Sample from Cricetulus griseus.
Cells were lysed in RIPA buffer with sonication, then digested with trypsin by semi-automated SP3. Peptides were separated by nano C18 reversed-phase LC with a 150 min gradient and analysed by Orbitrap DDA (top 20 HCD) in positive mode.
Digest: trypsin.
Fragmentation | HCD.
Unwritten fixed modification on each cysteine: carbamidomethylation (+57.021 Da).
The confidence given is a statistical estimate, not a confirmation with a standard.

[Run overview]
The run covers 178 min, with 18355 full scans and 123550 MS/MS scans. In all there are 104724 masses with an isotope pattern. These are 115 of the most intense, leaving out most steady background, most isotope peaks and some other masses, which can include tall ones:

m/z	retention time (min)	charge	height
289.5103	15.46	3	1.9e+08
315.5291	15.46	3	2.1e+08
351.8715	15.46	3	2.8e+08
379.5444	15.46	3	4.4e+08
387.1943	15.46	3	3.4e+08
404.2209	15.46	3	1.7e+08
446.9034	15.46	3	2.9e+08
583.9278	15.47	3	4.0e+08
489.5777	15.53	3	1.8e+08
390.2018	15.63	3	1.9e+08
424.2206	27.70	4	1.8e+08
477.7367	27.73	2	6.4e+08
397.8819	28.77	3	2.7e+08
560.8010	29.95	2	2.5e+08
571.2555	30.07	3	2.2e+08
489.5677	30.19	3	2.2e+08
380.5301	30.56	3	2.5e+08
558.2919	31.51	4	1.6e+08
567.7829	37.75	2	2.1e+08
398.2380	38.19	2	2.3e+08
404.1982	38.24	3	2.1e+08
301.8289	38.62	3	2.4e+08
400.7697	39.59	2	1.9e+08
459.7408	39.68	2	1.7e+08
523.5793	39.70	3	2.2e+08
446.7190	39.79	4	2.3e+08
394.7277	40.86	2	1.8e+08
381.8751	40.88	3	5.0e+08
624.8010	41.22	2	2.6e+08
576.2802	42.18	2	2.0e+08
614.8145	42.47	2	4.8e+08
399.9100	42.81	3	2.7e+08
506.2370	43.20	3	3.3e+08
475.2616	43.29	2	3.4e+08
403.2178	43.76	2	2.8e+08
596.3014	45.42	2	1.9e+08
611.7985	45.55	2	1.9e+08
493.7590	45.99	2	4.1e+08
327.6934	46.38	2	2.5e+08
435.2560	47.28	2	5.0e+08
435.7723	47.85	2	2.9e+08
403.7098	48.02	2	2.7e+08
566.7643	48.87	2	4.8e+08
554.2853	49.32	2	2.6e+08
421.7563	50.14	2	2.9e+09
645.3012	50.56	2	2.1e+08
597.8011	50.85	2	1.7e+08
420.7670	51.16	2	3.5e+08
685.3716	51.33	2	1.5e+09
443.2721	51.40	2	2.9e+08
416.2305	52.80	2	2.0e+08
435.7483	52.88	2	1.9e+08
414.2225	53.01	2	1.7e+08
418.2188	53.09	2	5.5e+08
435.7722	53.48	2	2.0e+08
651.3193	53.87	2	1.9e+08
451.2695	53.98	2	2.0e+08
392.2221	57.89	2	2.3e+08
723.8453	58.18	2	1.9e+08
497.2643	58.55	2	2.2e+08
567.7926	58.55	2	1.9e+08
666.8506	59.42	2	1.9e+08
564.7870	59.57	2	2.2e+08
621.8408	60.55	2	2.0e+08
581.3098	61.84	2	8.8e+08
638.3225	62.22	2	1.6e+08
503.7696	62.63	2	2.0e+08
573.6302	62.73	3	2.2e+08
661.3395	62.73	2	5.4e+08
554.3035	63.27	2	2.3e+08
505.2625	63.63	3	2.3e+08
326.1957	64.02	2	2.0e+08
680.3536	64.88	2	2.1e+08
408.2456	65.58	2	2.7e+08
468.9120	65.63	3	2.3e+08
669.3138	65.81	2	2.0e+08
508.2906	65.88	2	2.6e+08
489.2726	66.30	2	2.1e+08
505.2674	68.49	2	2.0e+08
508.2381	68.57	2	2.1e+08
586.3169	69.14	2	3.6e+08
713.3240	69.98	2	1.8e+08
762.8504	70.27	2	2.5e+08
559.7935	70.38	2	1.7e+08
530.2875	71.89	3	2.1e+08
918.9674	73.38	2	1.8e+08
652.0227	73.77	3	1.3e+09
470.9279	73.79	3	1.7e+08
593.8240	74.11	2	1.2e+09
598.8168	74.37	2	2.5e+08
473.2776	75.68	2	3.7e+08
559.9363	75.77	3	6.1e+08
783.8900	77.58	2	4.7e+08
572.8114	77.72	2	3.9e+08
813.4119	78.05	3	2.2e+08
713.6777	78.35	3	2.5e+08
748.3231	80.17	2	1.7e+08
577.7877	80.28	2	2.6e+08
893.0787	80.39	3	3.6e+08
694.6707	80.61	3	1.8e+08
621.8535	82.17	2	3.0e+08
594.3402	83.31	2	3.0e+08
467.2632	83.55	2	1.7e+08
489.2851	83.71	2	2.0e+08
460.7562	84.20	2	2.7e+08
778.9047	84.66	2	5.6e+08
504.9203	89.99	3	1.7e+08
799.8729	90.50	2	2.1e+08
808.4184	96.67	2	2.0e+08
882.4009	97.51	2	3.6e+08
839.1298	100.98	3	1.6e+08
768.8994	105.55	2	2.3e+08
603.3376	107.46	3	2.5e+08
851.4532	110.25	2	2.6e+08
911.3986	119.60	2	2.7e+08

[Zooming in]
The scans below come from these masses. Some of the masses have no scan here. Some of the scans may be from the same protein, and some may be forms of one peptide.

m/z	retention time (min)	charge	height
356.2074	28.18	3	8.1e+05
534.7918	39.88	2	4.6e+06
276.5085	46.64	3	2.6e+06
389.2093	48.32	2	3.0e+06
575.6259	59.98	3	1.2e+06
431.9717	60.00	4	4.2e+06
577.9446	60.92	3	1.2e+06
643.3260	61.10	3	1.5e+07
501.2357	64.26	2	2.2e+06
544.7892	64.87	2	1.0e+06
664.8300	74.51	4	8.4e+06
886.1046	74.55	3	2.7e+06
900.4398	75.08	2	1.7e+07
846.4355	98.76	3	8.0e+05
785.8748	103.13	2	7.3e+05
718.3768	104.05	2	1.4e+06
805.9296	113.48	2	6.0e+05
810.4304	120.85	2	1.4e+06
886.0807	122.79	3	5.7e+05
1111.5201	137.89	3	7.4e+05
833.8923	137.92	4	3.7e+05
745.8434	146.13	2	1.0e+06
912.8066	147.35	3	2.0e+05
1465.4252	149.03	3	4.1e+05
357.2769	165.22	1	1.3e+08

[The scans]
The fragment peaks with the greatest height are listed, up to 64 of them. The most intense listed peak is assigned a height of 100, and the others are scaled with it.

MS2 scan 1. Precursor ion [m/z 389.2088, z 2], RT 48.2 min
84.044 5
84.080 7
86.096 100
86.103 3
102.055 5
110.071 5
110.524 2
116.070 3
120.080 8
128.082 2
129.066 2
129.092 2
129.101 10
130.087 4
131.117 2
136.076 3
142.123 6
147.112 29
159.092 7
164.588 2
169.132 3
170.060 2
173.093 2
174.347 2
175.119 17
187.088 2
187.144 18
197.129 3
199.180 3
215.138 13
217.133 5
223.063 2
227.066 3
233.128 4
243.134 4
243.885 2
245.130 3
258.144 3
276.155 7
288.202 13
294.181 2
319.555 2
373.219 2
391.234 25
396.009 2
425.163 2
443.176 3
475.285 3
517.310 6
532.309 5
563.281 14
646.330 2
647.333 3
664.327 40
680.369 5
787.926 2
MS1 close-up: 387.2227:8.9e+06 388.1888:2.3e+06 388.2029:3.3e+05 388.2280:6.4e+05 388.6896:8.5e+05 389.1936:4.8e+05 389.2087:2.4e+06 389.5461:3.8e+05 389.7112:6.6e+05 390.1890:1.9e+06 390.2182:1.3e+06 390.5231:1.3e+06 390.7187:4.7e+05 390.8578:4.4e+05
Candidate: ITGDPFK
Assignment confidence: very strong, 98%
Protein: Far upstream element (FUSE) binding protein 3 (Fubp3, A0A8C2LXA1)
Peak assignments: 84.080 [immonium K-NH3] | 86.096 [immonium L/I] | 120.080 [immonium F] | 129.101 [y1-H2O] | 130.087 [y1-NH3] | 147.112 [y1] | 187.144 [a2] | 197.129 [b2-H2O] | 215.138 [b2] | 217.133 [int. PF-CO] | 245.130 [int. PF] | 294.181 [y2] | 391.234 [y3] | 563.281 [y5] | 664.327 [y6]

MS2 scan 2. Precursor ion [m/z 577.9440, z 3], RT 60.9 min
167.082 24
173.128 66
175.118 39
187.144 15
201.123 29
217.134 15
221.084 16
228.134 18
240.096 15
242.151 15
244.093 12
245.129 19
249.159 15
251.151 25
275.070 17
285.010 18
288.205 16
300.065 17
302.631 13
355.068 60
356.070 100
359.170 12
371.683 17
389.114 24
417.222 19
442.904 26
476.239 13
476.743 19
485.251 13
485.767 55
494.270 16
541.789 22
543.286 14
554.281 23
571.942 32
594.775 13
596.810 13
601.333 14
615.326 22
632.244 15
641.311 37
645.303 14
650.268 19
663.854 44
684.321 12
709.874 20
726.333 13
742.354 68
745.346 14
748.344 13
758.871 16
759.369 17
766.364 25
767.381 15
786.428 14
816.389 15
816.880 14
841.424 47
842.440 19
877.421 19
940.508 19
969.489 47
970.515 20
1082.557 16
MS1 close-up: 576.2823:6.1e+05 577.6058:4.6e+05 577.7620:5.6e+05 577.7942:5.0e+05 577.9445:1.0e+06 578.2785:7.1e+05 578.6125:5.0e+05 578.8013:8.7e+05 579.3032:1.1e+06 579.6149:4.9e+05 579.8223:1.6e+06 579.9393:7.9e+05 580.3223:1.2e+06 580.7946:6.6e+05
Candidate: QM[+31.9898]NPFIQVTSHQNR
Assignment confidence: strong, 90%
Protein: Ubiquitin-like modifier-activating enzyme 1 (Uba1, G3IBG3)
Peak assignments: 175.118 [y1] | 275.070 [b2-NH3] | 359.170 [int. NPF] | 371.683 [y6++] | 389.114 [b3-NH3] | 417.222 [y3] | 442.904 [y11+++] | 476.239 [y8-H2O++] | 476.743 [y8-NH3++] | 485.251 [y8++] | 541.789 [y9++] | 554.281 [y4] | 571.942 [precursor-H2O+++] | 615.326 [y10++] | 632.244 [b5-H2O] | 641.311 [y5] | 650.268 [b5] | 663.854 [y11++] | 742.354 [y6] | 745.346 [b6-H2O] | 841.424 [y7] | 969.489 [y8] | 1082.557 [y9]

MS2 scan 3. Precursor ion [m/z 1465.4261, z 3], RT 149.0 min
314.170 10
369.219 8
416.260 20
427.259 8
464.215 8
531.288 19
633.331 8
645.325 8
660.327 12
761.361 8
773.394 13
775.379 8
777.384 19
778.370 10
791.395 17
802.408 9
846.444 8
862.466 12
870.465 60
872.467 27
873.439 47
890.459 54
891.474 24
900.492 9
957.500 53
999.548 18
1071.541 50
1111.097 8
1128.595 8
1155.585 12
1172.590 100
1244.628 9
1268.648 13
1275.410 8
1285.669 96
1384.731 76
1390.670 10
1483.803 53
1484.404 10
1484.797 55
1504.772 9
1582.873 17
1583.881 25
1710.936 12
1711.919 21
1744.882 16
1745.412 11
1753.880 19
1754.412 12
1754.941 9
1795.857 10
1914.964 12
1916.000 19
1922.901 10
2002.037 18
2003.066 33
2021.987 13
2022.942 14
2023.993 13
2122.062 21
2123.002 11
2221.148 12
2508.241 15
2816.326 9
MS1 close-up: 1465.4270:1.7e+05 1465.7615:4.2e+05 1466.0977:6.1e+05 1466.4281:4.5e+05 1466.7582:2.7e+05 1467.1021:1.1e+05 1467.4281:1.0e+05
Candidate: LAELNSYVPVTAYTGPLVEDFLSGFQVVVLTNSPLEDQLR
Assignment confidence: strong, 90%
Protein: Ubiquitin-like modifier-activating enzyme 1 (Uba1, G3IBG3)
Peak assignments: 314.170 [b3] | 416.260 [y3] | 427.259 [b4] | 464.215 [int. NSYV] | 531.288 [y4] | 660.327 [y5] | 791.395 [b7] | 862.466 [a8] | 870.465 [y7] | 873.439 [b8-NH3] | 890.459 [b8] | 957.500 [y8] | 1071.541 [y9] | 1172.590 [y10] | 1244.628 [y22-H2O++] | 1268.648 [y11-NH3] | 1285.669 [y11] | 1384.731 [y12] | 1483.803 [y13] | 1484.797 [y13 isotope] | 1504.772 [b14-H2O] | 1582.873 [y14] | 1583.881 [y14 isotope] | 1710.936 [y15] | 2002.037 [y18]

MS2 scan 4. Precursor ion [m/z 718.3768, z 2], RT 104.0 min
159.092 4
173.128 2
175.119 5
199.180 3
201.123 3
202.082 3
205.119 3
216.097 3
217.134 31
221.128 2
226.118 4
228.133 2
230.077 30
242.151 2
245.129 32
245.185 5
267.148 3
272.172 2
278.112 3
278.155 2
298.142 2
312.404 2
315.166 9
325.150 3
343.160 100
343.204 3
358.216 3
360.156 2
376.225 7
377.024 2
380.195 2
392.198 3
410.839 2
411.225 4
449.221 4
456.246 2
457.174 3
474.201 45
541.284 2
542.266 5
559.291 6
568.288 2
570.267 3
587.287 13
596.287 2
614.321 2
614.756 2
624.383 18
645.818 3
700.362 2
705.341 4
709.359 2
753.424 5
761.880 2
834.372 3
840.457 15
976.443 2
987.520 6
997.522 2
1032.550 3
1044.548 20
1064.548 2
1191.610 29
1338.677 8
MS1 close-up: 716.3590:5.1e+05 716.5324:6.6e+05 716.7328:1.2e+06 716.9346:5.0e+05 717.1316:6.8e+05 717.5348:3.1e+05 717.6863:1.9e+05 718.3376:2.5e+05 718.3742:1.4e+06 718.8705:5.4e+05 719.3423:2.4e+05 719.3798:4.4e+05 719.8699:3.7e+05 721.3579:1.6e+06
Candidate: PFFGFSEPLAAPR
Assignment confidence: strong, 90%
Protein: Ubiquitin-like modifier-activating enzyme 1 (Uba1, G3IBG3)
Peak assignments: 175.119 [y1] | 217.134 [a2] | 245.129 [b2] | 272.172 [y2] | 343.204 [y3] | 392.198 [b3] | 411.225 [int. EPLA] | 449.221 [b4] | 568.288 [a5] | 596.287 [b5] | 624.383 [y6] | 709.359 [precursor-H2O++] | 753.424 [y7] | 840.457 [y8] | 987.520 [y9] | 1044.548 [y10] | 1191.610 [y11] | 1338.677 [y12]

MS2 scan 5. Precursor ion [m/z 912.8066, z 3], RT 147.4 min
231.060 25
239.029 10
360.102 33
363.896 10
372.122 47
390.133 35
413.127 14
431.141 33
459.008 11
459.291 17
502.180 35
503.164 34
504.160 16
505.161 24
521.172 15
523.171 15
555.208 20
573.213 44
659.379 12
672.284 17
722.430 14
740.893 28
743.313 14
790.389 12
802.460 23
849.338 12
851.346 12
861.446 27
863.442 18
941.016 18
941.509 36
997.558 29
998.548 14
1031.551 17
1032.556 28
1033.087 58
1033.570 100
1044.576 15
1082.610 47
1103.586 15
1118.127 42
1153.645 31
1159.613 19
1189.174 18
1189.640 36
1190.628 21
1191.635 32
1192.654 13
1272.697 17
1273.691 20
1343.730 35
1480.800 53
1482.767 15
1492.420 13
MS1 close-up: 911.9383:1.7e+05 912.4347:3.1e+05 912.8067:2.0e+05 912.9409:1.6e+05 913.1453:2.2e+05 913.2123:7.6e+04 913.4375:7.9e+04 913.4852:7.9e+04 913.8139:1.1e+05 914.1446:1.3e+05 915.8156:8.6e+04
Candidate: DDEAAAVALSSLIHALDELNMVAIVR
Assignment confidence: very strong, 99%
Protein: X-ray repair cross-complementing protein 5 (H671_2g6393, A0A061IJV7)
Peak assignments: 231.060 [b2] | 360.102 [b3] | 413.127 [b4-H2O] | 431.141 [b4] | 502.180 [b5] | 555.208 [b6-H2O] | 573.213 [b6] | 672.284 [b7] | 740.893 [y13++] | 743.313 [b8] | 802.460 [y7] | 941.016 [y17++] | 941.509 [y17++ isotope] | 997.558 [y18++] | 1033.087 [y19++] | 1044.576 [y9] | 1082.610 [y20++] | 1118.127 [y21++] | 1153.645 [y22++] | 1159.613 [y10] | 1189.174 [y23++] | 1272.697 [y11] | 1273.691 [y11 isotope] | 1343.730 [y12] | 1480.800 [y13]

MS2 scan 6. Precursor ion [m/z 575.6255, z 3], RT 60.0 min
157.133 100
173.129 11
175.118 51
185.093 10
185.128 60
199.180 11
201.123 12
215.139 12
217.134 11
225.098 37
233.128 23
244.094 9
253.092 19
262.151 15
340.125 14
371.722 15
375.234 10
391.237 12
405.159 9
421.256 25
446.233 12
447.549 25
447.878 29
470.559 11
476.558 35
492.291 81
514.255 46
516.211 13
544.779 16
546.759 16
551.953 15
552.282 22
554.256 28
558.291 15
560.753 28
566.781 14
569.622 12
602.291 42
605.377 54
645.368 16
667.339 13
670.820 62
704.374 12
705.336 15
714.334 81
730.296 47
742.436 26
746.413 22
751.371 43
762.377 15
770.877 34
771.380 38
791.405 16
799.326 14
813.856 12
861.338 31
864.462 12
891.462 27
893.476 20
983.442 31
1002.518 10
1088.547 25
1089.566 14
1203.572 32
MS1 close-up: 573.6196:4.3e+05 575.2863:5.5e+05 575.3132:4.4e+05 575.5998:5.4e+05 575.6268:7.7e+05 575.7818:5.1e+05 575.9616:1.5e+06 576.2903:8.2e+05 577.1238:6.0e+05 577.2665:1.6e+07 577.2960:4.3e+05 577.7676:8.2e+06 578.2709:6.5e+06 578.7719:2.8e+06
Candidate: ALLSHDSGSDHLAFVR
Assignment confidence: very strong, 99%
Protein: ATP-dependent RNA helicase DHX30 (Dhx30, A0A8C2M596)
Peak assignments: 157.133 [a2] | 173.129 [int. LS-CO] | 175.118 [y1] | 185.128 [b2] | 201.123 [int. LS] | 225.098 [int. SH] | 253.092 [int. HD] | 340.125 [int. SHD] | 371.722 [y6++] | 421.256 [y3] | 476.558 [y13+++] | 492.291 [y4] | 514.255 [y14+++] | 544.779 [y10++] | 551.953 [y15+++] | 552.282 [y15+++ isotope] | 560.753 [b11++] | 569.622 [precursor-H2O+++] | 602.291 [y11++] | 605.377 [y5] | 670.820 [y12++] | 705.336 [y13-H2O++] | 714.334 [y13++] | 742.436 [y6] | 770.877 [y14++] | 771.380 [y14++ isotope] | 983.442 [b10] | 1088.547 [y10] | 1203.572 [y11]

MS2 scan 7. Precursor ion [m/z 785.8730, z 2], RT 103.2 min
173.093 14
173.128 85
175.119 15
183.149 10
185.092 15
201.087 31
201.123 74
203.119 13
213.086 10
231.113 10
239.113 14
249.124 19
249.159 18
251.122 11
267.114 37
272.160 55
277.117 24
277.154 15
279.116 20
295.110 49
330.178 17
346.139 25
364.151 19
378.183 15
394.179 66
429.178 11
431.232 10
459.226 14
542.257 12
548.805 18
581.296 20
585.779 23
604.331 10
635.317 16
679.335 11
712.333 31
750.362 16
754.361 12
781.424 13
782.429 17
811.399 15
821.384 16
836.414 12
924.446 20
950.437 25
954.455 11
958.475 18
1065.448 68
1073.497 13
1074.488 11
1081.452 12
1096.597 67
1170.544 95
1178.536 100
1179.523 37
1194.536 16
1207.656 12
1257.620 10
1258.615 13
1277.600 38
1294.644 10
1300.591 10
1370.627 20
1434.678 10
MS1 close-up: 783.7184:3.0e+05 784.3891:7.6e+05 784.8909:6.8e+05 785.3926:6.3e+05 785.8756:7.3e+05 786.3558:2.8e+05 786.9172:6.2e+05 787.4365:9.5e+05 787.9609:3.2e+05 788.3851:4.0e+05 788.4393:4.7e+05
Candidate: SLAEPDFVMTDFAK
Assignment confidence: very strong, 99%
Protein: Ubiquitin-like modifier-activating enzyme 1 (Uba1, G3IBG3)
Peak assignments: 173.128 [a2] | 201.123 [b2] | 272.160 [b3] | 346.139 [int. TDF-H2O] | 364.151 [int. TDF] | 378.183 [int. FVM] | 459.226 [int. PDFV] | 581.296 [y5] | 585.779 [y10++] | 712.333 [y6] | 811.399 [y7] | 958.475 [y8] | 1073.497 [y9] | 1170.544 [y10] | 1370.627 [y12]

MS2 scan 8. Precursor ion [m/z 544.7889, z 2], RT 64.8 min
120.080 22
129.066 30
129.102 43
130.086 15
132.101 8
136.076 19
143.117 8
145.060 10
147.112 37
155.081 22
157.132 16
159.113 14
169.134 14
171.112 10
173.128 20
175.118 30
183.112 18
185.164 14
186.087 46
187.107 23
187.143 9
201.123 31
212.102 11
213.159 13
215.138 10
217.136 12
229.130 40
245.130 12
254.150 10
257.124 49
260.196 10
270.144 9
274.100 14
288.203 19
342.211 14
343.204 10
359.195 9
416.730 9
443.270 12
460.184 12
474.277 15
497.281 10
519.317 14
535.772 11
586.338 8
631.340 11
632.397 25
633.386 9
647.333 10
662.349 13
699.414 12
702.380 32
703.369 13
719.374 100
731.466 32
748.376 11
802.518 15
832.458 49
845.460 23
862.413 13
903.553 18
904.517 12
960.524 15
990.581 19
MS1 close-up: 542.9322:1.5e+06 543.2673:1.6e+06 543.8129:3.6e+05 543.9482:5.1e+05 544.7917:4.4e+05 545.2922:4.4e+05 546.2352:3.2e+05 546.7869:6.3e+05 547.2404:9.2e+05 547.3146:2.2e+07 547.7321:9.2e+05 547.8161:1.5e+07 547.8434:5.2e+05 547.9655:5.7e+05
Candidate: GAGAIGCELLK
Assignment confidence: very strong, 99%
Protein: Ubiquitin-like modifier-activating enzyme 1 (Uba1, G3IBG3)
Peak assignments: 129.066 [b2] | 129.102 [y1-H2O] | 130.086 [y1-NH3] | 147.112 [y1] | 186.087 [b3] | 229.130 [a4] | 257.124 [b4] | 260.196 [y2] | 416.730 [y7++] | 460.184 [int. IGCE] | 662.349 [y5] | 719.374 [y6] | 832.458 [y7] | 960.524 [y9]

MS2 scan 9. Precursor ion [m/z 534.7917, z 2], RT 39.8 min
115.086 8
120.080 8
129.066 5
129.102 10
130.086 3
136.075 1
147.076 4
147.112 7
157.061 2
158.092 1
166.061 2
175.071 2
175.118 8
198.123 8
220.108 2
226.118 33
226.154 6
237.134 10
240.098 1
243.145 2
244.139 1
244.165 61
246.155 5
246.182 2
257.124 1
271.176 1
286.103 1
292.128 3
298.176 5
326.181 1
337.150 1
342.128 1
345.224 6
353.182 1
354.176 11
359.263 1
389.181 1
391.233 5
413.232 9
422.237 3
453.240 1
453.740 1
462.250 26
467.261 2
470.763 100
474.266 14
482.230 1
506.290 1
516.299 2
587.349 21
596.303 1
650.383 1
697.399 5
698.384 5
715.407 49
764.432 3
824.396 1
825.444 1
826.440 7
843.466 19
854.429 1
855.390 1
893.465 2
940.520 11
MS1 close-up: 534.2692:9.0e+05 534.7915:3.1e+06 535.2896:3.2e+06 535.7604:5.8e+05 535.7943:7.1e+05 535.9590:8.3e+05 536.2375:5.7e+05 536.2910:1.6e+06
Candidate: GAPQQIEVAR
Assignment confidence: very strong, 99%
Protein: Far upstream element (FUSE) binding protein 3 (Fubp3, A0A8C2LXA1)
Peak assignments: 129.066 [b2] | 158.092 [y1-NH3] | 175.118 [y1] | 198.123 [a3] | 226.118 [b3] | 246.155 [y2] | 257.124 [int. QQ] | 326.181 [a4] | 337.150 [b4-NH3] | 345.224 [y3] | 354.176 [b4] | 413.232 [y7-H2O++] | 422.237 [y7++] | 462.250 [y8-NH3++] | 467.261 [int. PQQI] | 470.763 [y8++] | 474.266 [y4] | 482.230 [b5] | 587.349 [y5] | 596.303 [int. PQQIE] | 697.399 [y6-H2O] | 698.384 [y6-NH3] | 715.407 [y6] | 826.440 [y7-NH3] | 843.466 [y7] | 940.520 [y8]

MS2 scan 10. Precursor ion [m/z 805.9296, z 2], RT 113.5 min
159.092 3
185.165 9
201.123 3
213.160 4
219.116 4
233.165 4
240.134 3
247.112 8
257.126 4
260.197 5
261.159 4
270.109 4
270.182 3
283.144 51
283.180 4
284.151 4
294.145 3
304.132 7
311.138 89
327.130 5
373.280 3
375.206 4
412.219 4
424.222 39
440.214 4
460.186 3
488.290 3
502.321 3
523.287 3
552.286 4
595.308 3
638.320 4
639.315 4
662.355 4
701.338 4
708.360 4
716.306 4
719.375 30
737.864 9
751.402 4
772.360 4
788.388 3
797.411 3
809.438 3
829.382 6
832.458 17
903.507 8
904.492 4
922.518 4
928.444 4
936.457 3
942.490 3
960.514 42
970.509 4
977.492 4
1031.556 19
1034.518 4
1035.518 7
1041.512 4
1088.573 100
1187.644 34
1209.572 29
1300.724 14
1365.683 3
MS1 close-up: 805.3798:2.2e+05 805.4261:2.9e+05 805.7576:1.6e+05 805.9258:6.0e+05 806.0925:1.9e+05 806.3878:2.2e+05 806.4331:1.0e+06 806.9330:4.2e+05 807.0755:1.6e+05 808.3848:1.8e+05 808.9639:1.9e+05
Relative to scan 8, this peptide measures about 522.28 Da heavier. The peaks in common include that scan's y2, y5, y6, y7 and y9.
Candidate: YFLVGAGAIGCELLK
Assignment confidence: very strong, 99%
Protein: Ubiquitin-like modifier-activating enzyme 1 (Uba1, G3IBG3)
Peak assignments: 185.165 [int. LV-CO] | 213.160 [int. LV] | 233.165 [int. FL-CO] | 257.126 [int. GAGA] | 260.197 [y2] | 261.159 [int. FL] | 270.182 [int. LVG] | 283.144 [a2] | 311.138 [b2] | 373.280 [y3] | 424.222 [b3] | 460.186 [int. IGCE] | 502.321 [y4] | 523.287 [b4] | 662.355 [y5] | 719.375 [y6] | 797.411 [precursor-NH3++] | 832.458 [y7] | 960.514 [y9] | 1031.556 [y10] | 1088.573 [y11] | 1187.644 [y12] | 1300.724 [y13]

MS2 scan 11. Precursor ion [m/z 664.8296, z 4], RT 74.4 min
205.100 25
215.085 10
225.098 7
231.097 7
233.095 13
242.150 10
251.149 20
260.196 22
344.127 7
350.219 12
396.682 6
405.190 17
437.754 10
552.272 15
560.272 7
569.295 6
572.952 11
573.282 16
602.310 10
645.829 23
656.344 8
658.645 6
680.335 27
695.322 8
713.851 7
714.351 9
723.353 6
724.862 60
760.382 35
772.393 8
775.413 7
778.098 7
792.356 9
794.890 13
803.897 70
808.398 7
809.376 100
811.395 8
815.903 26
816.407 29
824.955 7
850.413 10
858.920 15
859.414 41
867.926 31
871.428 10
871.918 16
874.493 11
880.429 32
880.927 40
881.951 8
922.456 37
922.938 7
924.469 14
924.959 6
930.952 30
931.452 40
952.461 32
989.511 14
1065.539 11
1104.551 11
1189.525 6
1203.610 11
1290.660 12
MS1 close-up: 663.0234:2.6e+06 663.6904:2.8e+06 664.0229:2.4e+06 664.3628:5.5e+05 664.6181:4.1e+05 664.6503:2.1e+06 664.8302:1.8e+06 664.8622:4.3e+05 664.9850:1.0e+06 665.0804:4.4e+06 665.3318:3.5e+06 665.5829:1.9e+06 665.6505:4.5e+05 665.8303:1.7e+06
Candidate: IHVSDQELQSASASVDDSRLEELK
Assignment confidence: very strong, 99%
Protein: Ubiquitin-like modifier-activating enzyme 1 (Uba1, G3IBG3)
Peak assignments: 242.150 [int. LQ] | 251.149 [b2] | 260.196 [y2] | 350.219 [b3] | 396.682 [b7-NH3++] | 405.190 [b7++] | 437.754 [y7++] | 552.272 [b5] | 560.272 [b10-H2O++] | 602.310 [y10++] | 645.829 [y11++] | 680.335 [b6] | 724.862 [y13++] | 760.382 [y14++] | 792.356 [b7-NH3] | 794.890 [y15-H2O++] | 803.897 [y15++] | 809.376 [b7] | 858.920 [y16-H2O++] | 859.414 [y16-NH3++] | 867.926 [y16++] | 874.493 [y7] | 922.456 [b8] | 924.469 [y17++] | 989.511 [y8] | 1104.551 [y9] | 1203.610 [y10] | 1290.660 [y11]

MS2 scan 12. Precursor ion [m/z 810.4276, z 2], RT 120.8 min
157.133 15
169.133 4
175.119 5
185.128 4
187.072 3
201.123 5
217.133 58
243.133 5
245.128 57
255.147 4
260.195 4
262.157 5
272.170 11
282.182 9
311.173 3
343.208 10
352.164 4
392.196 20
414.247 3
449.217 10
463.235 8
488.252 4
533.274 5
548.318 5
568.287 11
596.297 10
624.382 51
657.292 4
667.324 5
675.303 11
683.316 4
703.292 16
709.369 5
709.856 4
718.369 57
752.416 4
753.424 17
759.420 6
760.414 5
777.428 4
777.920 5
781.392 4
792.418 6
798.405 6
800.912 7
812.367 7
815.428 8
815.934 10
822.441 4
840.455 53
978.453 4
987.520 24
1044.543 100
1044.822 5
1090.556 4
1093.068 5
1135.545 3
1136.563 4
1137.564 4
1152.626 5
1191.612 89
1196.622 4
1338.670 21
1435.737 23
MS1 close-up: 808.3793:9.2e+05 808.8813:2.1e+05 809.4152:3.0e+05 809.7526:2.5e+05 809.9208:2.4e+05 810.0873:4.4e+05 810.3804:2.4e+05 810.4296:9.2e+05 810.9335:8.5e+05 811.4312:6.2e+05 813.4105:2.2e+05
Compared with scan 4, this peptide measures about 184.10 Da heavier. Shared peaks include scan 4's y3, y6, y7, y8, y9, y10, y11 and y12.
Candidate: ALPFFGFSEPLAAPR
Assignment confidence: very strong, 99%
Protein: Ubiquitin-like modifier-activating enzyme 1 (Uba1, G3IBG3)
Peak assignments: 157.133 [a2] | 175.119 [y1] | 185.128 [b2] | 217.133 [int. PF-CO] | 245.128 [int. PF] | 255.147 [y2-NH3] | 272.170 [y2] | 282.182 [b3] | 343.208 [y3] | 352.164 [int. FFG] | 392.196 [int. PFF] | 414.247 [y4] | 449.217 [int. PFFG] | 624.382 [y6] | 683.316 [int. PFFGFS] | 709.369 [y13-H2O++] | 709.856 [y13-NH3++] | 718.369 [y13++] | 753.424 [y7] | 822.441 [y8-H2O] | 840.455 [y8] | 987.520 [y9] | 1044.543 [y10] | 1191.612 [y11] | 1338.670 [y12] | 1435.737 [y13]

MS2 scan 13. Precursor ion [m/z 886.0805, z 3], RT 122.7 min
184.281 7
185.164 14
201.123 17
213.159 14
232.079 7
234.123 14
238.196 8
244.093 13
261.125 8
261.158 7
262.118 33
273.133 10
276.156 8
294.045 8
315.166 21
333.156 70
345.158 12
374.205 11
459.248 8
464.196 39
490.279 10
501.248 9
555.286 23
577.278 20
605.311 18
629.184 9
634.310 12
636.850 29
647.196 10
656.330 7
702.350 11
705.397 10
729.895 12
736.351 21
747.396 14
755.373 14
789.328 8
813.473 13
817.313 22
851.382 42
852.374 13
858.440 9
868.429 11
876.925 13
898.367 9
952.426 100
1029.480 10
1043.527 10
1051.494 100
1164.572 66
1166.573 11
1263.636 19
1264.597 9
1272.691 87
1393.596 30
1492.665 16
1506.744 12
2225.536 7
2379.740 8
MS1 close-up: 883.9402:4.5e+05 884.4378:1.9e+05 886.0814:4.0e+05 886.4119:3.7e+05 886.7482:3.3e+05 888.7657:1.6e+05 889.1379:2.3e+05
Candidate: NFAMIGLGCGEGGEVIVTDMDTIEK
Assignment confidence: very strong, 99%
Protein: Ubiquitin-like modifier-activating enzyme 1 (Uba1, G3IBG3)
Peak assignments: 185.164 [int. VI-CO] | 201.123 [int. VT] | 213.159 [int. VI] | 234.123 [a2] | 244.093 [int. GEG] | 262.118 [b2] | 276.156 [y2] | 333.156 [b3] | 464.196 [b4] | 490.279 [y4] | 577.278 [b5] | 605.311 [y5] | 634.310 [b6] | 736.351 [y6] | 747.396 [b7] | 851.382 [y7] | 952.426 [y8] | 1051.494 [y9] | 1164.572 [y10] | 1263.636 [y11] | 1393.596 [b14] | 1492.665 [b15] | 1506.744 [y14]

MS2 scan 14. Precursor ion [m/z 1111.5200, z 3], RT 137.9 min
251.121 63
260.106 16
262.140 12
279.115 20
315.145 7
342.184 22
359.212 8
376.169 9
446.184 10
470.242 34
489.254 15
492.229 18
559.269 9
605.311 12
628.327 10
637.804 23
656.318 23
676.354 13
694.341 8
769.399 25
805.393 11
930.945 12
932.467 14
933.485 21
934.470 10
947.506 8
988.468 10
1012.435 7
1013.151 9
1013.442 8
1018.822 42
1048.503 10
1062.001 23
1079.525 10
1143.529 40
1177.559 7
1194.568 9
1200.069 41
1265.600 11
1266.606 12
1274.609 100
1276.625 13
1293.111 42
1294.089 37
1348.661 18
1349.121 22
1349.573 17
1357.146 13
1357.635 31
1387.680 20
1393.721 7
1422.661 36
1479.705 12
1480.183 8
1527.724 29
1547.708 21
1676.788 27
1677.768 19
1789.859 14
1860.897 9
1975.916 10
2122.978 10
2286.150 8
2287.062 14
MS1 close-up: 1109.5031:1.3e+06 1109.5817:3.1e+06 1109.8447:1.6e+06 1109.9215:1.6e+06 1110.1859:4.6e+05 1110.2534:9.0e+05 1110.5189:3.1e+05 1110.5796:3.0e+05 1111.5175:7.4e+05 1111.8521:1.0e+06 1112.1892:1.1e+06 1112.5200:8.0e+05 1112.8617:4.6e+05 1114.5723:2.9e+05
Candidate: FMPIMQWLYFDALECLPEDKEALTEDK
Assignment confidence: very strong, 99%
Protein: Ubiquitin-like modifier-activating enzyme 1 (Uba1, G3IBG3)
Peak assignments: 251.121 [a2] | 260.106 [int. MQ] | 262.140 [y2] | 279.115 [b2] | 315.145 [int. QW] | 342.184 [int. MPI] | 376.169 [b3] | 446.184 [int. MQW] | 470.242 [int. PIMQ] | 489.254 [b4] | 492.229 [y4] | 559.269 [int. IMQW] | 605.311 [y5] | 637.804 [y11++] | 656.318 [int. PIMQW] | 676.354 [y6] | 694.341 [y12++] | 805.393 [y7] | 930.945 [y16++] | 933.485 [y8] | 988.468 [y17++] | 1018.822 [y25+++] | 1048.503 [y9] | 1062.001 [y18++] | 1143.529 [y19++] | 1177.559 [y10] | 1200.069 [y20++] | 1274.609 [y11] | 1293.111 [y21++] | 1357.146 [y22++] | 1357.635 [b10] | 1387.680 [y12] | 1422.661 [y23++] | 1527.724 [y25++] | 1547.708 [y13] | 1676.788 [y14] | 1789.859 [y15] | 1860.897 [y16] | 1975.916 [y17] | 2122.978 [y18]

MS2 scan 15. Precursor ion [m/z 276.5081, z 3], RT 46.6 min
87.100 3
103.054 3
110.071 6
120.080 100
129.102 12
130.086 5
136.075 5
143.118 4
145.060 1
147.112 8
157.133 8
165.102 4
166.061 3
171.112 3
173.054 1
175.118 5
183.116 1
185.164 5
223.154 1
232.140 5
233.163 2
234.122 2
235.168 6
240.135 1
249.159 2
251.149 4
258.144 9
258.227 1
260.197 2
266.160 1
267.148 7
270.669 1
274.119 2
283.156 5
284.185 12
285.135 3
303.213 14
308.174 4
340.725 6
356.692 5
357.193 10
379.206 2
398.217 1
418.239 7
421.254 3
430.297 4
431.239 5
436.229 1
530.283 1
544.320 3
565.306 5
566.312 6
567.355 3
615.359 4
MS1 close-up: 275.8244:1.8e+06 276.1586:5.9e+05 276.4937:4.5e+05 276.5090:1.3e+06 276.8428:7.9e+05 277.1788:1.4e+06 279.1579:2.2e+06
Candidate: FIHGLIK
Assignment confidence: very strong, 99%
Protein: ATP-dependent RNA helicase DHX30 (Dhx30, A0A8C2M596)
Peak assignments: 110.071 [immonium H] | 120.080 [immonium F] | 129.102 [y1-H2O] | 130.086 [y1-NH3] | 143.118 [int. GL-CO] | 147.112 [y1] | 171.112 [int. GL] | 223.154 [int. IH-CO] | 233.163 [a2] | 251.149 [int. IH] | 260.197 [y2] | 284.185 [y5++] | 340.725 [y6++] | 398.217 [b3] | 421.254 [int. IHGL] | 430.297 [y4] | 567.355 [y5]

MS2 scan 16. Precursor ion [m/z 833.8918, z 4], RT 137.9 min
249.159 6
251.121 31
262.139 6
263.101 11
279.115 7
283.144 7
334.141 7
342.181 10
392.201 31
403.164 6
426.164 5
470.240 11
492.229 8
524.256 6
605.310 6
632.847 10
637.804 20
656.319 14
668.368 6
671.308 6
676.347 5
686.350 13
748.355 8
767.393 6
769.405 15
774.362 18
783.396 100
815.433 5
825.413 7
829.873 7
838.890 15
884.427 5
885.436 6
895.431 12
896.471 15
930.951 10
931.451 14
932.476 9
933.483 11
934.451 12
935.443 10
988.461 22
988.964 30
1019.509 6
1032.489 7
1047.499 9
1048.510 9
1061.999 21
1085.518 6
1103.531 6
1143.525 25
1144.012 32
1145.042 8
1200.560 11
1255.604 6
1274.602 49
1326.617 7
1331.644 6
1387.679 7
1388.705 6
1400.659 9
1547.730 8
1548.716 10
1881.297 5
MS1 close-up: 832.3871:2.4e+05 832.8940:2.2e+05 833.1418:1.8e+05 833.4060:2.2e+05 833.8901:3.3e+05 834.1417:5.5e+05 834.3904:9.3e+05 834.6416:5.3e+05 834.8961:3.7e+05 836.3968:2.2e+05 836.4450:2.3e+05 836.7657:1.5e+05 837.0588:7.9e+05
The same neutral mass as scan 14, in a different charge state and at about the same time. Shared peaks include scan 14's y11, y11++, y12, y13, y16++, y17++, y18++ and y19++.
Candidate: FMPIMQWLYFDALECLPEDKEALTEDK
Assignment confidence: very strong, 99%
Protein: Ubiquitin-like modifier-activating enzyme 1 (Uba1, G3IBG3)
Peak assignments: 251.121 [a2] | 262.139 [y2] | 279.115 [b2] | 334.141 [int. FDA] | 342.181 [int. MPI] | 403.164 [int. LEC] | 426.164 [int. YFD] | 470.240 [int. PIMQ] | 492.229 [y4] | 605.310 [y5] | 637.804 [y11++] | 656.319 [int. PIMQW] | 676.347 [y6] | 748.355 [b6] | 769.405 [int. PIMQWL] | 774.362 [y13++] | 829.873 [y14-H2O++] | 838.890 [y14++] | 895.431 [y15++] | 930.951 [y16++] | 931.451 [y16++ isotope] | 933.483 [y8] | 988.461 [y17++] | 988.964 [y17++ isotope] | 1047.499 [b8] | 1048.510 [y9] | 1061.999 [y18++] | 1143.525 [y19++] | 1255.604 [b20-H2O++] | 1274.602 [y11] | 1387.679 [y12] | 1547.730 [y13]

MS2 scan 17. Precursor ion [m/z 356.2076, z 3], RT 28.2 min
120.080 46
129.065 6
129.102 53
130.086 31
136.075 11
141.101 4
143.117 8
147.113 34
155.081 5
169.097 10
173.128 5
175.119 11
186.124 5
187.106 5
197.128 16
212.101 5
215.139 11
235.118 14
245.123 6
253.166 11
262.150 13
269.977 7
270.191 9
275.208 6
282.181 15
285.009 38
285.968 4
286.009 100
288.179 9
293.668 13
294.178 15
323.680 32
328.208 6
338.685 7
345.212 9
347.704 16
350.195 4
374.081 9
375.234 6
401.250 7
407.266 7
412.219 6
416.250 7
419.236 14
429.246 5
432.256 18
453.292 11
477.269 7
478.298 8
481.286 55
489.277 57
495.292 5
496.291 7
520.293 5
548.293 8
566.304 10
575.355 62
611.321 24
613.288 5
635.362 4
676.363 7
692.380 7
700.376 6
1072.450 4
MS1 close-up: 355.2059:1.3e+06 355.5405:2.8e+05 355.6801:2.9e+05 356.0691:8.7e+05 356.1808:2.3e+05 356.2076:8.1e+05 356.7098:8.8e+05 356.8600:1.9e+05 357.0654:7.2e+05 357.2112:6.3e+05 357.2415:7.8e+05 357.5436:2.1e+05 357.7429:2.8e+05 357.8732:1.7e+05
Candidate: IRPGGPGGLSR
Assignment confidence: very strong, 99%
Protein: ATP-dependent RNA helicase DHX30 (Dhx30, A0A8C2M596)
Peak assignments: 175.119 [y1] | 212.101 [int. PGG] | 245.123 [y2-NH3] | 253.166 [b2-NH3] | 262.150 [y2] | 270.191 [b2] | 293.668 [y6++] | 375.234 [y3] | 412.219 [int. PGGLS] | 432.256 [y4] | 453.292 [a5] | 477.269 [y10++] | 481.286 [b5] | 489.277 [y5] | 635.362 [b7] | 692.380 [b8] | 700.376 [y8]

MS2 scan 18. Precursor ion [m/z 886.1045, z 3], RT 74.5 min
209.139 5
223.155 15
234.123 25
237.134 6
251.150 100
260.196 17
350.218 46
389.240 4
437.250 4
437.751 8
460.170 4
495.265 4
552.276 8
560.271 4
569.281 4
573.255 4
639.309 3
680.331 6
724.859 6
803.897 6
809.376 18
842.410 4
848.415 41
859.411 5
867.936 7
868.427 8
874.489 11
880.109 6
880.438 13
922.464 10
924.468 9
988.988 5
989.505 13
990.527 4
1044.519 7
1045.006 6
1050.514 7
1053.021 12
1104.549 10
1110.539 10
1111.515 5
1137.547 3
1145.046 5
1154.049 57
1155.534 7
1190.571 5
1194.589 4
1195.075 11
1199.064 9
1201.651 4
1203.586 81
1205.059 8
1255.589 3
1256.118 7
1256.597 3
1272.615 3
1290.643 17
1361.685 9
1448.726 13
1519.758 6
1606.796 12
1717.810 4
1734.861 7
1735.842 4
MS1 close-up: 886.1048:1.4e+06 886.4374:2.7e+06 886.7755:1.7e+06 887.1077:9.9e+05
Same neutral mass as scan 11, in a different charge state and at about the same time. Shared peaks include scan 11's y7, y7++, y9, y11, y13++, y15++, y16++ and y17++.
Candidate: IHVSDQELQSASASVDDSRLEELK
Assignment confidence: very strong, 99%
Protein: Ubiquitin-like modifier-activating enzyme 1 (Uba1, G3IBG3)
Peak assignments: 209.139 [int. HV-CO] | 223.155 [a2] | 237.134 [int. HV] | 251.150 [b2] | 260.196 [y2] | 350.218 [b3] | 389.240 [y3] | 437.250 [b4] | 437.751 [y7++] | 495.265 [y8++] | 552.276 [b5] | 560.271 [b10-H2O++] | 569.281 [b10++] | 639.309 [b12-H2O++] | 680.331 [b6] | 724.859 [y13++] | 803.897 [y15++] | 809.376 [b7] | 848.415 [y23+++] | 859.411 [y16-NH3++] | 867.936 [y16++] | 874.489 [y7] | 880.109 [precursor-H2O+++] | 880.438 [precursor-NH3+++] | 922.464 [b8] | 924.468 [y17++] | 988.988 [y18++] | 1044.519 [y19-NH3++] | 1050.514 [b9] | 1053.021 [y19++] | 1104.549 [y9] | 1110.539 [y20++] | 1137.547 [b10] | 1145.046 [y21-H2O++] | 1154.049 [y21++] | 1190.571 [b11-H2O] | 1194.589 [y22-H2O++] | 1195.075 [y22-NH3++] | 1199.064 [b22++] | 1203.586 [y22++] | 1255.589 [b23++] | 1290.643 [y11] | 1361.685 [y12] | 1448.726 [y13] | 1519.758 [y14] | 1606.796 [y15] | 1717.810 [y16-NH3] | 1734.861 [y16]

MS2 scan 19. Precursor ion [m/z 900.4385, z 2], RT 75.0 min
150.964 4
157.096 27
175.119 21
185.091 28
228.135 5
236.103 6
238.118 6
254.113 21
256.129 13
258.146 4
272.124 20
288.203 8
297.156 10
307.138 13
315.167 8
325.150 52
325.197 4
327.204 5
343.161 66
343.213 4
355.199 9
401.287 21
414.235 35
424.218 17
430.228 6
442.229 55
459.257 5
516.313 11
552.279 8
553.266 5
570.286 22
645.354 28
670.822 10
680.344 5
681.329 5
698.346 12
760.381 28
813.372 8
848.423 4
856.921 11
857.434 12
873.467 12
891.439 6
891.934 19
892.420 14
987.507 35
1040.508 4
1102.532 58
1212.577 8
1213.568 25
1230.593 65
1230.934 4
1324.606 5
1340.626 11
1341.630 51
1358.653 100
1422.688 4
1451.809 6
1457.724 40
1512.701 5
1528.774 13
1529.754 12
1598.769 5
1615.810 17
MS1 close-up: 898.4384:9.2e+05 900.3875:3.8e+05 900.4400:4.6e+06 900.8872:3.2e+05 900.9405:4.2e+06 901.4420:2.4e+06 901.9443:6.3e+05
Candidate: SPSAVQQDNLDEDLIR
Assignment confidence: very strong, 99%
Protein: Ubiquitin-like modifier-activating enzyme 1 (Uba1, G3IBG3)
Peak assignments: 157.096 [a2] | 175.119 [y1] | 185.091 [b2] | 228.135 [int. VQ] | 238.118 [int. PSA-H2O] | 254.113 [b3-H2O] | 256.129 [int. PSA] | 258.146 [int. SAV] | 272.124 [b3] | 288.203 [y2] | 315.167 [a4] | 325.150 [b4-H2O] | 343.161 [b4] | 355.199 [int. PSAV] | 401.287 [y3] | 414.235 [a5] | 424.218 [b5-H2O] | 442.229 [b5] | 516.313 [y4] | 552.279 [b6-H2O] | 553.266 [b6-NH3] | 570.286 [b6] | 645.354 [y5] | 670.822 [y11-H2O++] | 698.346 [b7] | 760.381 [y6] | 813.372 [b8] | 856.921 [y15++] | 873.467 [y7] | 891.439 [precursor-H2O++] | 891.934 [precursor-NH3++] | 987.507 [y8] | 1040.508 [b10] | 1102.532 [y9] | 1212.577 [y10-H2O] | 1213.568 [y10-NH3] | 1230.593 [y10] | 1341.630 [y11-NH3] | 1358.653 [y11] | 1457.724 [y12] | 1598.769 [y14-NH3]

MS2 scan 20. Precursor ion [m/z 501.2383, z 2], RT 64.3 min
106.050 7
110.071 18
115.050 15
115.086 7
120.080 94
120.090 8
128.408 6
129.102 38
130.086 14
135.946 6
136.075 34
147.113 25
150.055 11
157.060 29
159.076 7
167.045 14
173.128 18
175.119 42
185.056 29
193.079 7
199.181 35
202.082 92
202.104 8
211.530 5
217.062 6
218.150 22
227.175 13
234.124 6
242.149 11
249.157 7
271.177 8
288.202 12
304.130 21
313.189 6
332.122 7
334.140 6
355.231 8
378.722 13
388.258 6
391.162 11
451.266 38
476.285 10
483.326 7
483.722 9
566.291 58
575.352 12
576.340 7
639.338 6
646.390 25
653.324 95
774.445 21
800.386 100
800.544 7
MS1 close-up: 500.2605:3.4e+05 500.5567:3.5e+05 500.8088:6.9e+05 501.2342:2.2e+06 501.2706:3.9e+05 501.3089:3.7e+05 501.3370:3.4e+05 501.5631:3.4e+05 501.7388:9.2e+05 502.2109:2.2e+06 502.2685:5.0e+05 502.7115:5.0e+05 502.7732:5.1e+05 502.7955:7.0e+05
Candidate: SNFSDYIR
Assignment confidence: very strong, 99%
Protein: Ubiquitin-like modifier-activating enzyme 1 (Uba1, G3IBG3)
Peak assignments: 120.080 [immonium F] | 136.075 [immonium Y] | 175.119 [y1] | 185.056 [b2-NH3] | 202.082 [b2] | 271.177 [y2-NH3] | 288.202 [y2] | 332.122 [b3-NH3] | 451.266 [y3] | 566.291 [y4] | 653.324 [y5] | 800.386 [y6]

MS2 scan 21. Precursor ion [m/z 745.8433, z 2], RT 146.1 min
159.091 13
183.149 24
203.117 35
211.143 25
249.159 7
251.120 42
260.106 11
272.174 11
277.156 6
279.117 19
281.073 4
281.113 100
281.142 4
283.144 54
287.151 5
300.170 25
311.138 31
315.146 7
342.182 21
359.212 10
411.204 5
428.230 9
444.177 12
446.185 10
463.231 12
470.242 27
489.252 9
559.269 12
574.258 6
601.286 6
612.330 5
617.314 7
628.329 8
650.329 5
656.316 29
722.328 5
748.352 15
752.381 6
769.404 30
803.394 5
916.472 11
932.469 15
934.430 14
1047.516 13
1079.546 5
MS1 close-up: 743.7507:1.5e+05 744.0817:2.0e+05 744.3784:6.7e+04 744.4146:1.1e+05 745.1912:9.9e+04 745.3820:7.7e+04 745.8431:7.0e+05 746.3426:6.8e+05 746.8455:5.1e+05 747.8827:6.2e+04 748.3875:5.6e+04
Relative to scan 16, the neutral mass is about 1841.87 Da lighter. Shared peaks include scan 16's b2, b6 and b8.
Candidate: FMPIMQWLYFD
Assignment confidence: very strong, 99%
Protein: Ubiquitin-like modifier-activating enzyme 1 (Uba1, G3IBG3)
Peak assignments: 159.091 [immonium W] | 251.120 [a2] | 279.117 [b2] | 281.113 [y2] | 342.182 [int. MPI] | 428.230 [int. QWL] | 444.177 [y3] | 446.185 [int. MQW] | 463.231 [int. WLY] | 470.242 [int. PIMQ] | 489.252 [b4] | 559.269 [int. IMQW] | 748.352 [b6] | 769.404 [int. PIMQWL] | 934.430 [b7] | 1047.516 [b8]

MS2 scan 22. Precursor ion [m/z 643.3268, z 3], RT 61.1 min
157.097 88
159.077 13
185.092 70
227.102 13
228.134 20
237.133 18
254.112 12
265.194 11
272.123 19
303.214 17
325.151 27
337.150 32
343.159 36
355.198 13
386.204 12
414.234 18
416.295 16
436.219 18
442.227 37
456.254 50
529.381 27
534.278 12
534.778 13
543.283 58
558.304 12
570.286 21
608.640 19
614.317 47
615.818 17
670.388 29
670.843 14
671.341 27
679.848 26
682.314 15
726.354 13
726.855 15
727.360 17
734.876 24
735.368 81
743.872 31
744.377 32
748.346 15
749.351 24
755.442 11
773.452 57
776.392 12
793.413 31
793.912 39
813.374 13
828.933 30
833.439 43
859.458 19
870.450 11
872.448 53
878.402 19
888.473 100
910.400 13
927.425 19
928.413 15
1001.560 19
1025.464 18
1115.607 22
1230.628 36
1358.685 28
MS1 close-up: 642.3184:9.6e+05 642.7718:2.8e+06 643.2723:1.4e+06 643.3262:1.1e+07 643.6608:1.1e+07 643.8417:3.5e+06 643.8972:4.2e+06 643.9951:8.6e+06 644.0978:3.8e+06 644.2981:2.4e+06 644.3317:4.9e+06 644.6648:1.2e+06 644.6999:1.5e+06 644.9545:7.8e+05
Compared with scan 19, the neutral mass is about 128.10 Da heavier. The peaks in common include scan 19's b2, b3, b4, b5, b6 and b8. Shifted by that mass: that scan's y1 to 303.214 (y2 here), y2 to 416.295 (y3 here), y3 to 529.381 (y4 here), y5 to 773.452 (y6 here), y6 to 888.473 (y7 here).
Candidate: SPSAVQQDNLDEDLIRK
Assignment confidence: very strong, 99%
Protein: Ubiquitin-like modifier-activating enzyme 1 (Uba1, G3IBG3)
Peak assignments: 157.097 [a2] | 159.077 [int. SA] | 185.092 [b2] | 228.134 [int. VQ] | 254.112 [b3-H2O] | 265.194 [y4++] | 272.123 [b3] | 303.214 [y2] | 325.151 [b4-H2O] | 343.159 [b4] | 355.198 [int. PSAV] | 386.204 [int. SAVQ] | 414.234 [a5] | 416.295 [y3] | 442.227 [b5] | 529.381 [y4] | 558.304 [y9++] | 570.286 [b6] | 614.317 [y16+++] | 615.818 [y10++] | 670.843 [y11-H2O++] | 671.341 [y11-NH3++] | 679.848 [y11++] | 734.876 [y12-H2O++] | 735.368 [y12-NH3++] | 743.872 [y12++] | 744.377 [y12++ isotope] | 755.442 [y6-H2O] | 773.452 [y6] | 793.413 [y13++] | 793.912 [y13++ isotope] | 813.374 [b8] | 828.933 [y14++] | 872.448 [y15++] | 888.473 [y7] | 910.400 [b9-NH3] | 927.425 [b9] | 1001.560 [y8] | 1115.607 [y9] | 1230.628 [y10] | 1358.685 [y11]

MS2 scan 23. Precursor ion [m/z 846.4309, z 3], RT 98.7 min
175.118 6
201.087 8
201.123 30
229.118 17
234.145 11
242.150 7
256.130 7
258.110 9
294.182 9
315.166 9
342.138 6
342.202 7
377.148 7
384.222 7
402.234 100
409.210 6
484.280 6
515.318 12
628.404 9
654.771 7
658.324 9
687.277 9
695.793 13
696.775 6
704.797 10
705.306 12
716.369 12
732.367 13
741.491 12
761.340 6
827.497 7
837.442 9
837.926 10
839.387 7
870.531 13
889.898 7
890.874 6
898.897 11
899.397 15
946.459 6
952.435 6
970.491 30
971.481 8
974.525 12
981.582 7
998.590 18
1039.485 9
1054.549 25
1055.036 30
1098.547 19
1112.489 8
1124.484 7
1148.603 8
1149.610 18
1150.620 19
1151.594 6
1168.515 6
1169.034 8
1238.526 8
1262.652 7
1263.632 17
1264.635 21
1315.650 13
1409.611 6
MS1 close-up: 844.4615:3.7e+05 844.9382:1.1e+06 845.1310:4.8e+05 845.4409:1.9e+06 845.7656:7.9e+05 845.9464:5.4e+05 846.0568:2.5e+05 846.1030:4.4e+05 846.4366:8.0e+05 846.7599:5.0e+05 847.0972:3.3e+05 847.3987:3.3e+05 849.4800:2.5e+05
Candidate: NGPGFHNDIDGNSTIQELLIPASK
Assignment confidence: strong, 90%
Protein: Far upstream element (FUSE) binding protein 3 (Fubp3, A0A8C2LXA1)
Peak assignments: 234.145 [y2] | 256.130 [int. PAS] | 384.222 [y4-H2O] | 402.234 [y4] | 484.280 [int. IQEL] | 515.318 [y5] | 628.404 [y6] | 654.771 [b13-NH3++] | 704.797 [b14-H2O++] | 741.491 [y7] | 761.340 [b15-H2O++] | 870.531 [y8] | 889.898 [b17-H2O++] | 898.897 [b17++] | 899.397 [b17++ isotope] | 952.435 [b9] | 998.590 [y9] | 1124.484 [b11] | 1238.526 [b12]

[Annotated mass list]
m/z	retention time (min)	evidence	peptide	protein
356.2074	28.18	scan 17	IRPGGPGGLSR	Dhx30
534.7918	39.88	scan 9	GAPQQIEVAR	Fubp3
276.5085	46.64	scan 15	FIHGLIK	Dhx30
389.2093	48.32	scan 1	ITGDPFK	Fubp3
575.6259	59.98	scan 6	ALLSHDSGSDHLAFVR	Dhx30
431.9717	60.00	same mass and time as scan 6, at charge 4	ALLSHDSGSDHLAFVR	Dhx30
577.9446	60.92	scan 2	QM[+31.9898]NPFIQVTSHQNR	Uba1
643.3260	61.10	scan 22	SPSAVQQDNLDEDLIRK	Uba1
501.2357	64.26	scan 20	SNFSDYIR	Uba1
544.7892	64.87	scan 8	GAGAIGCELLK	Uba1
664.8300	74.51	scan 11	IHVSDQELQSASASVDDSRLEELK	Uba1
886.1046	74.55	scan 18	IHVSDQELQSASASVDDSRLEELK	Uba1
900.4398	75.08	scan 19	SPSAVQQDNLDEDLIR	Uba1
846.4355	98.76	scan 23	NGPGFHNDIDGNSTIQELLIPASK	Fubp3
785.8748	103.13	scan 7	SLAEPDFVMTDFAK	Uba1
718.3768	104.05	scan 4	PFFGFSEPLAAPR	Uba1
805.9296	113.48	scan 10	YFLVGAGAIGCELLK	Uba1
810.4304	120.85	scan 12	ALPFFGFSEPLAAPR	Uba1
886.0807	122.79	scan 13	NFAMIGLGCGEGGEVIVTDMDTIEK	Uba1
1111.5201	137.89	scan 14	FMPIMQWLYFDALECLPEDKEALTEDK	Uba1
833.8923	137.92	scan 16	FMPIMQWLYFDALECLPEDKEALTEDK	Uba1
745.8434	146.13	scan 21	FMPIMQWLYFD	Uba1
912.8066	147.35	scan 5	DDEAAAVALSSLIHALDELNMVAIVR	X-ray repair cross-complementing protein 5 (A0A061IJV7)
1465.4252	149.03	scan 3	LAELNSYVPVTAYTGPLVEDFLSGFQVVVLTNSPLEDQLR	Uba1
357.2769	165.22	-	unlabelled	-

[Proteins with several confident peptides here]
- Scans 1, 9 and 23: 3 peptides of Far upstream element (FUSE) binding protein 3 (Fubp3, A0A8C2LXA1). These scans cover residues 150-173, 214-220 and 409-418 of its 568 residues.
- Scans 2, 3, 4, 7, 8, 10, 11, 12, 13, 14, 16, 18, 19, 20, 21 and 22: 14 peptides of Ubiquitin-like modifier-activating enzyme 1 (Uba1, G3IBG3). These scans cover residues 135-174, 281-288, 309-322, 369-385, 417-443, 471-510, 538-551, 807-830 and 930-944 of its 1058 residues.
- Scans 6, 15 and 17: 3 peptides of ATP-dependent RNA helicase DHX30 (Dhx30, A0A8C2M596). These scans cover residues 201-211, 954-969 and 1002-1008 of its 1222 residues.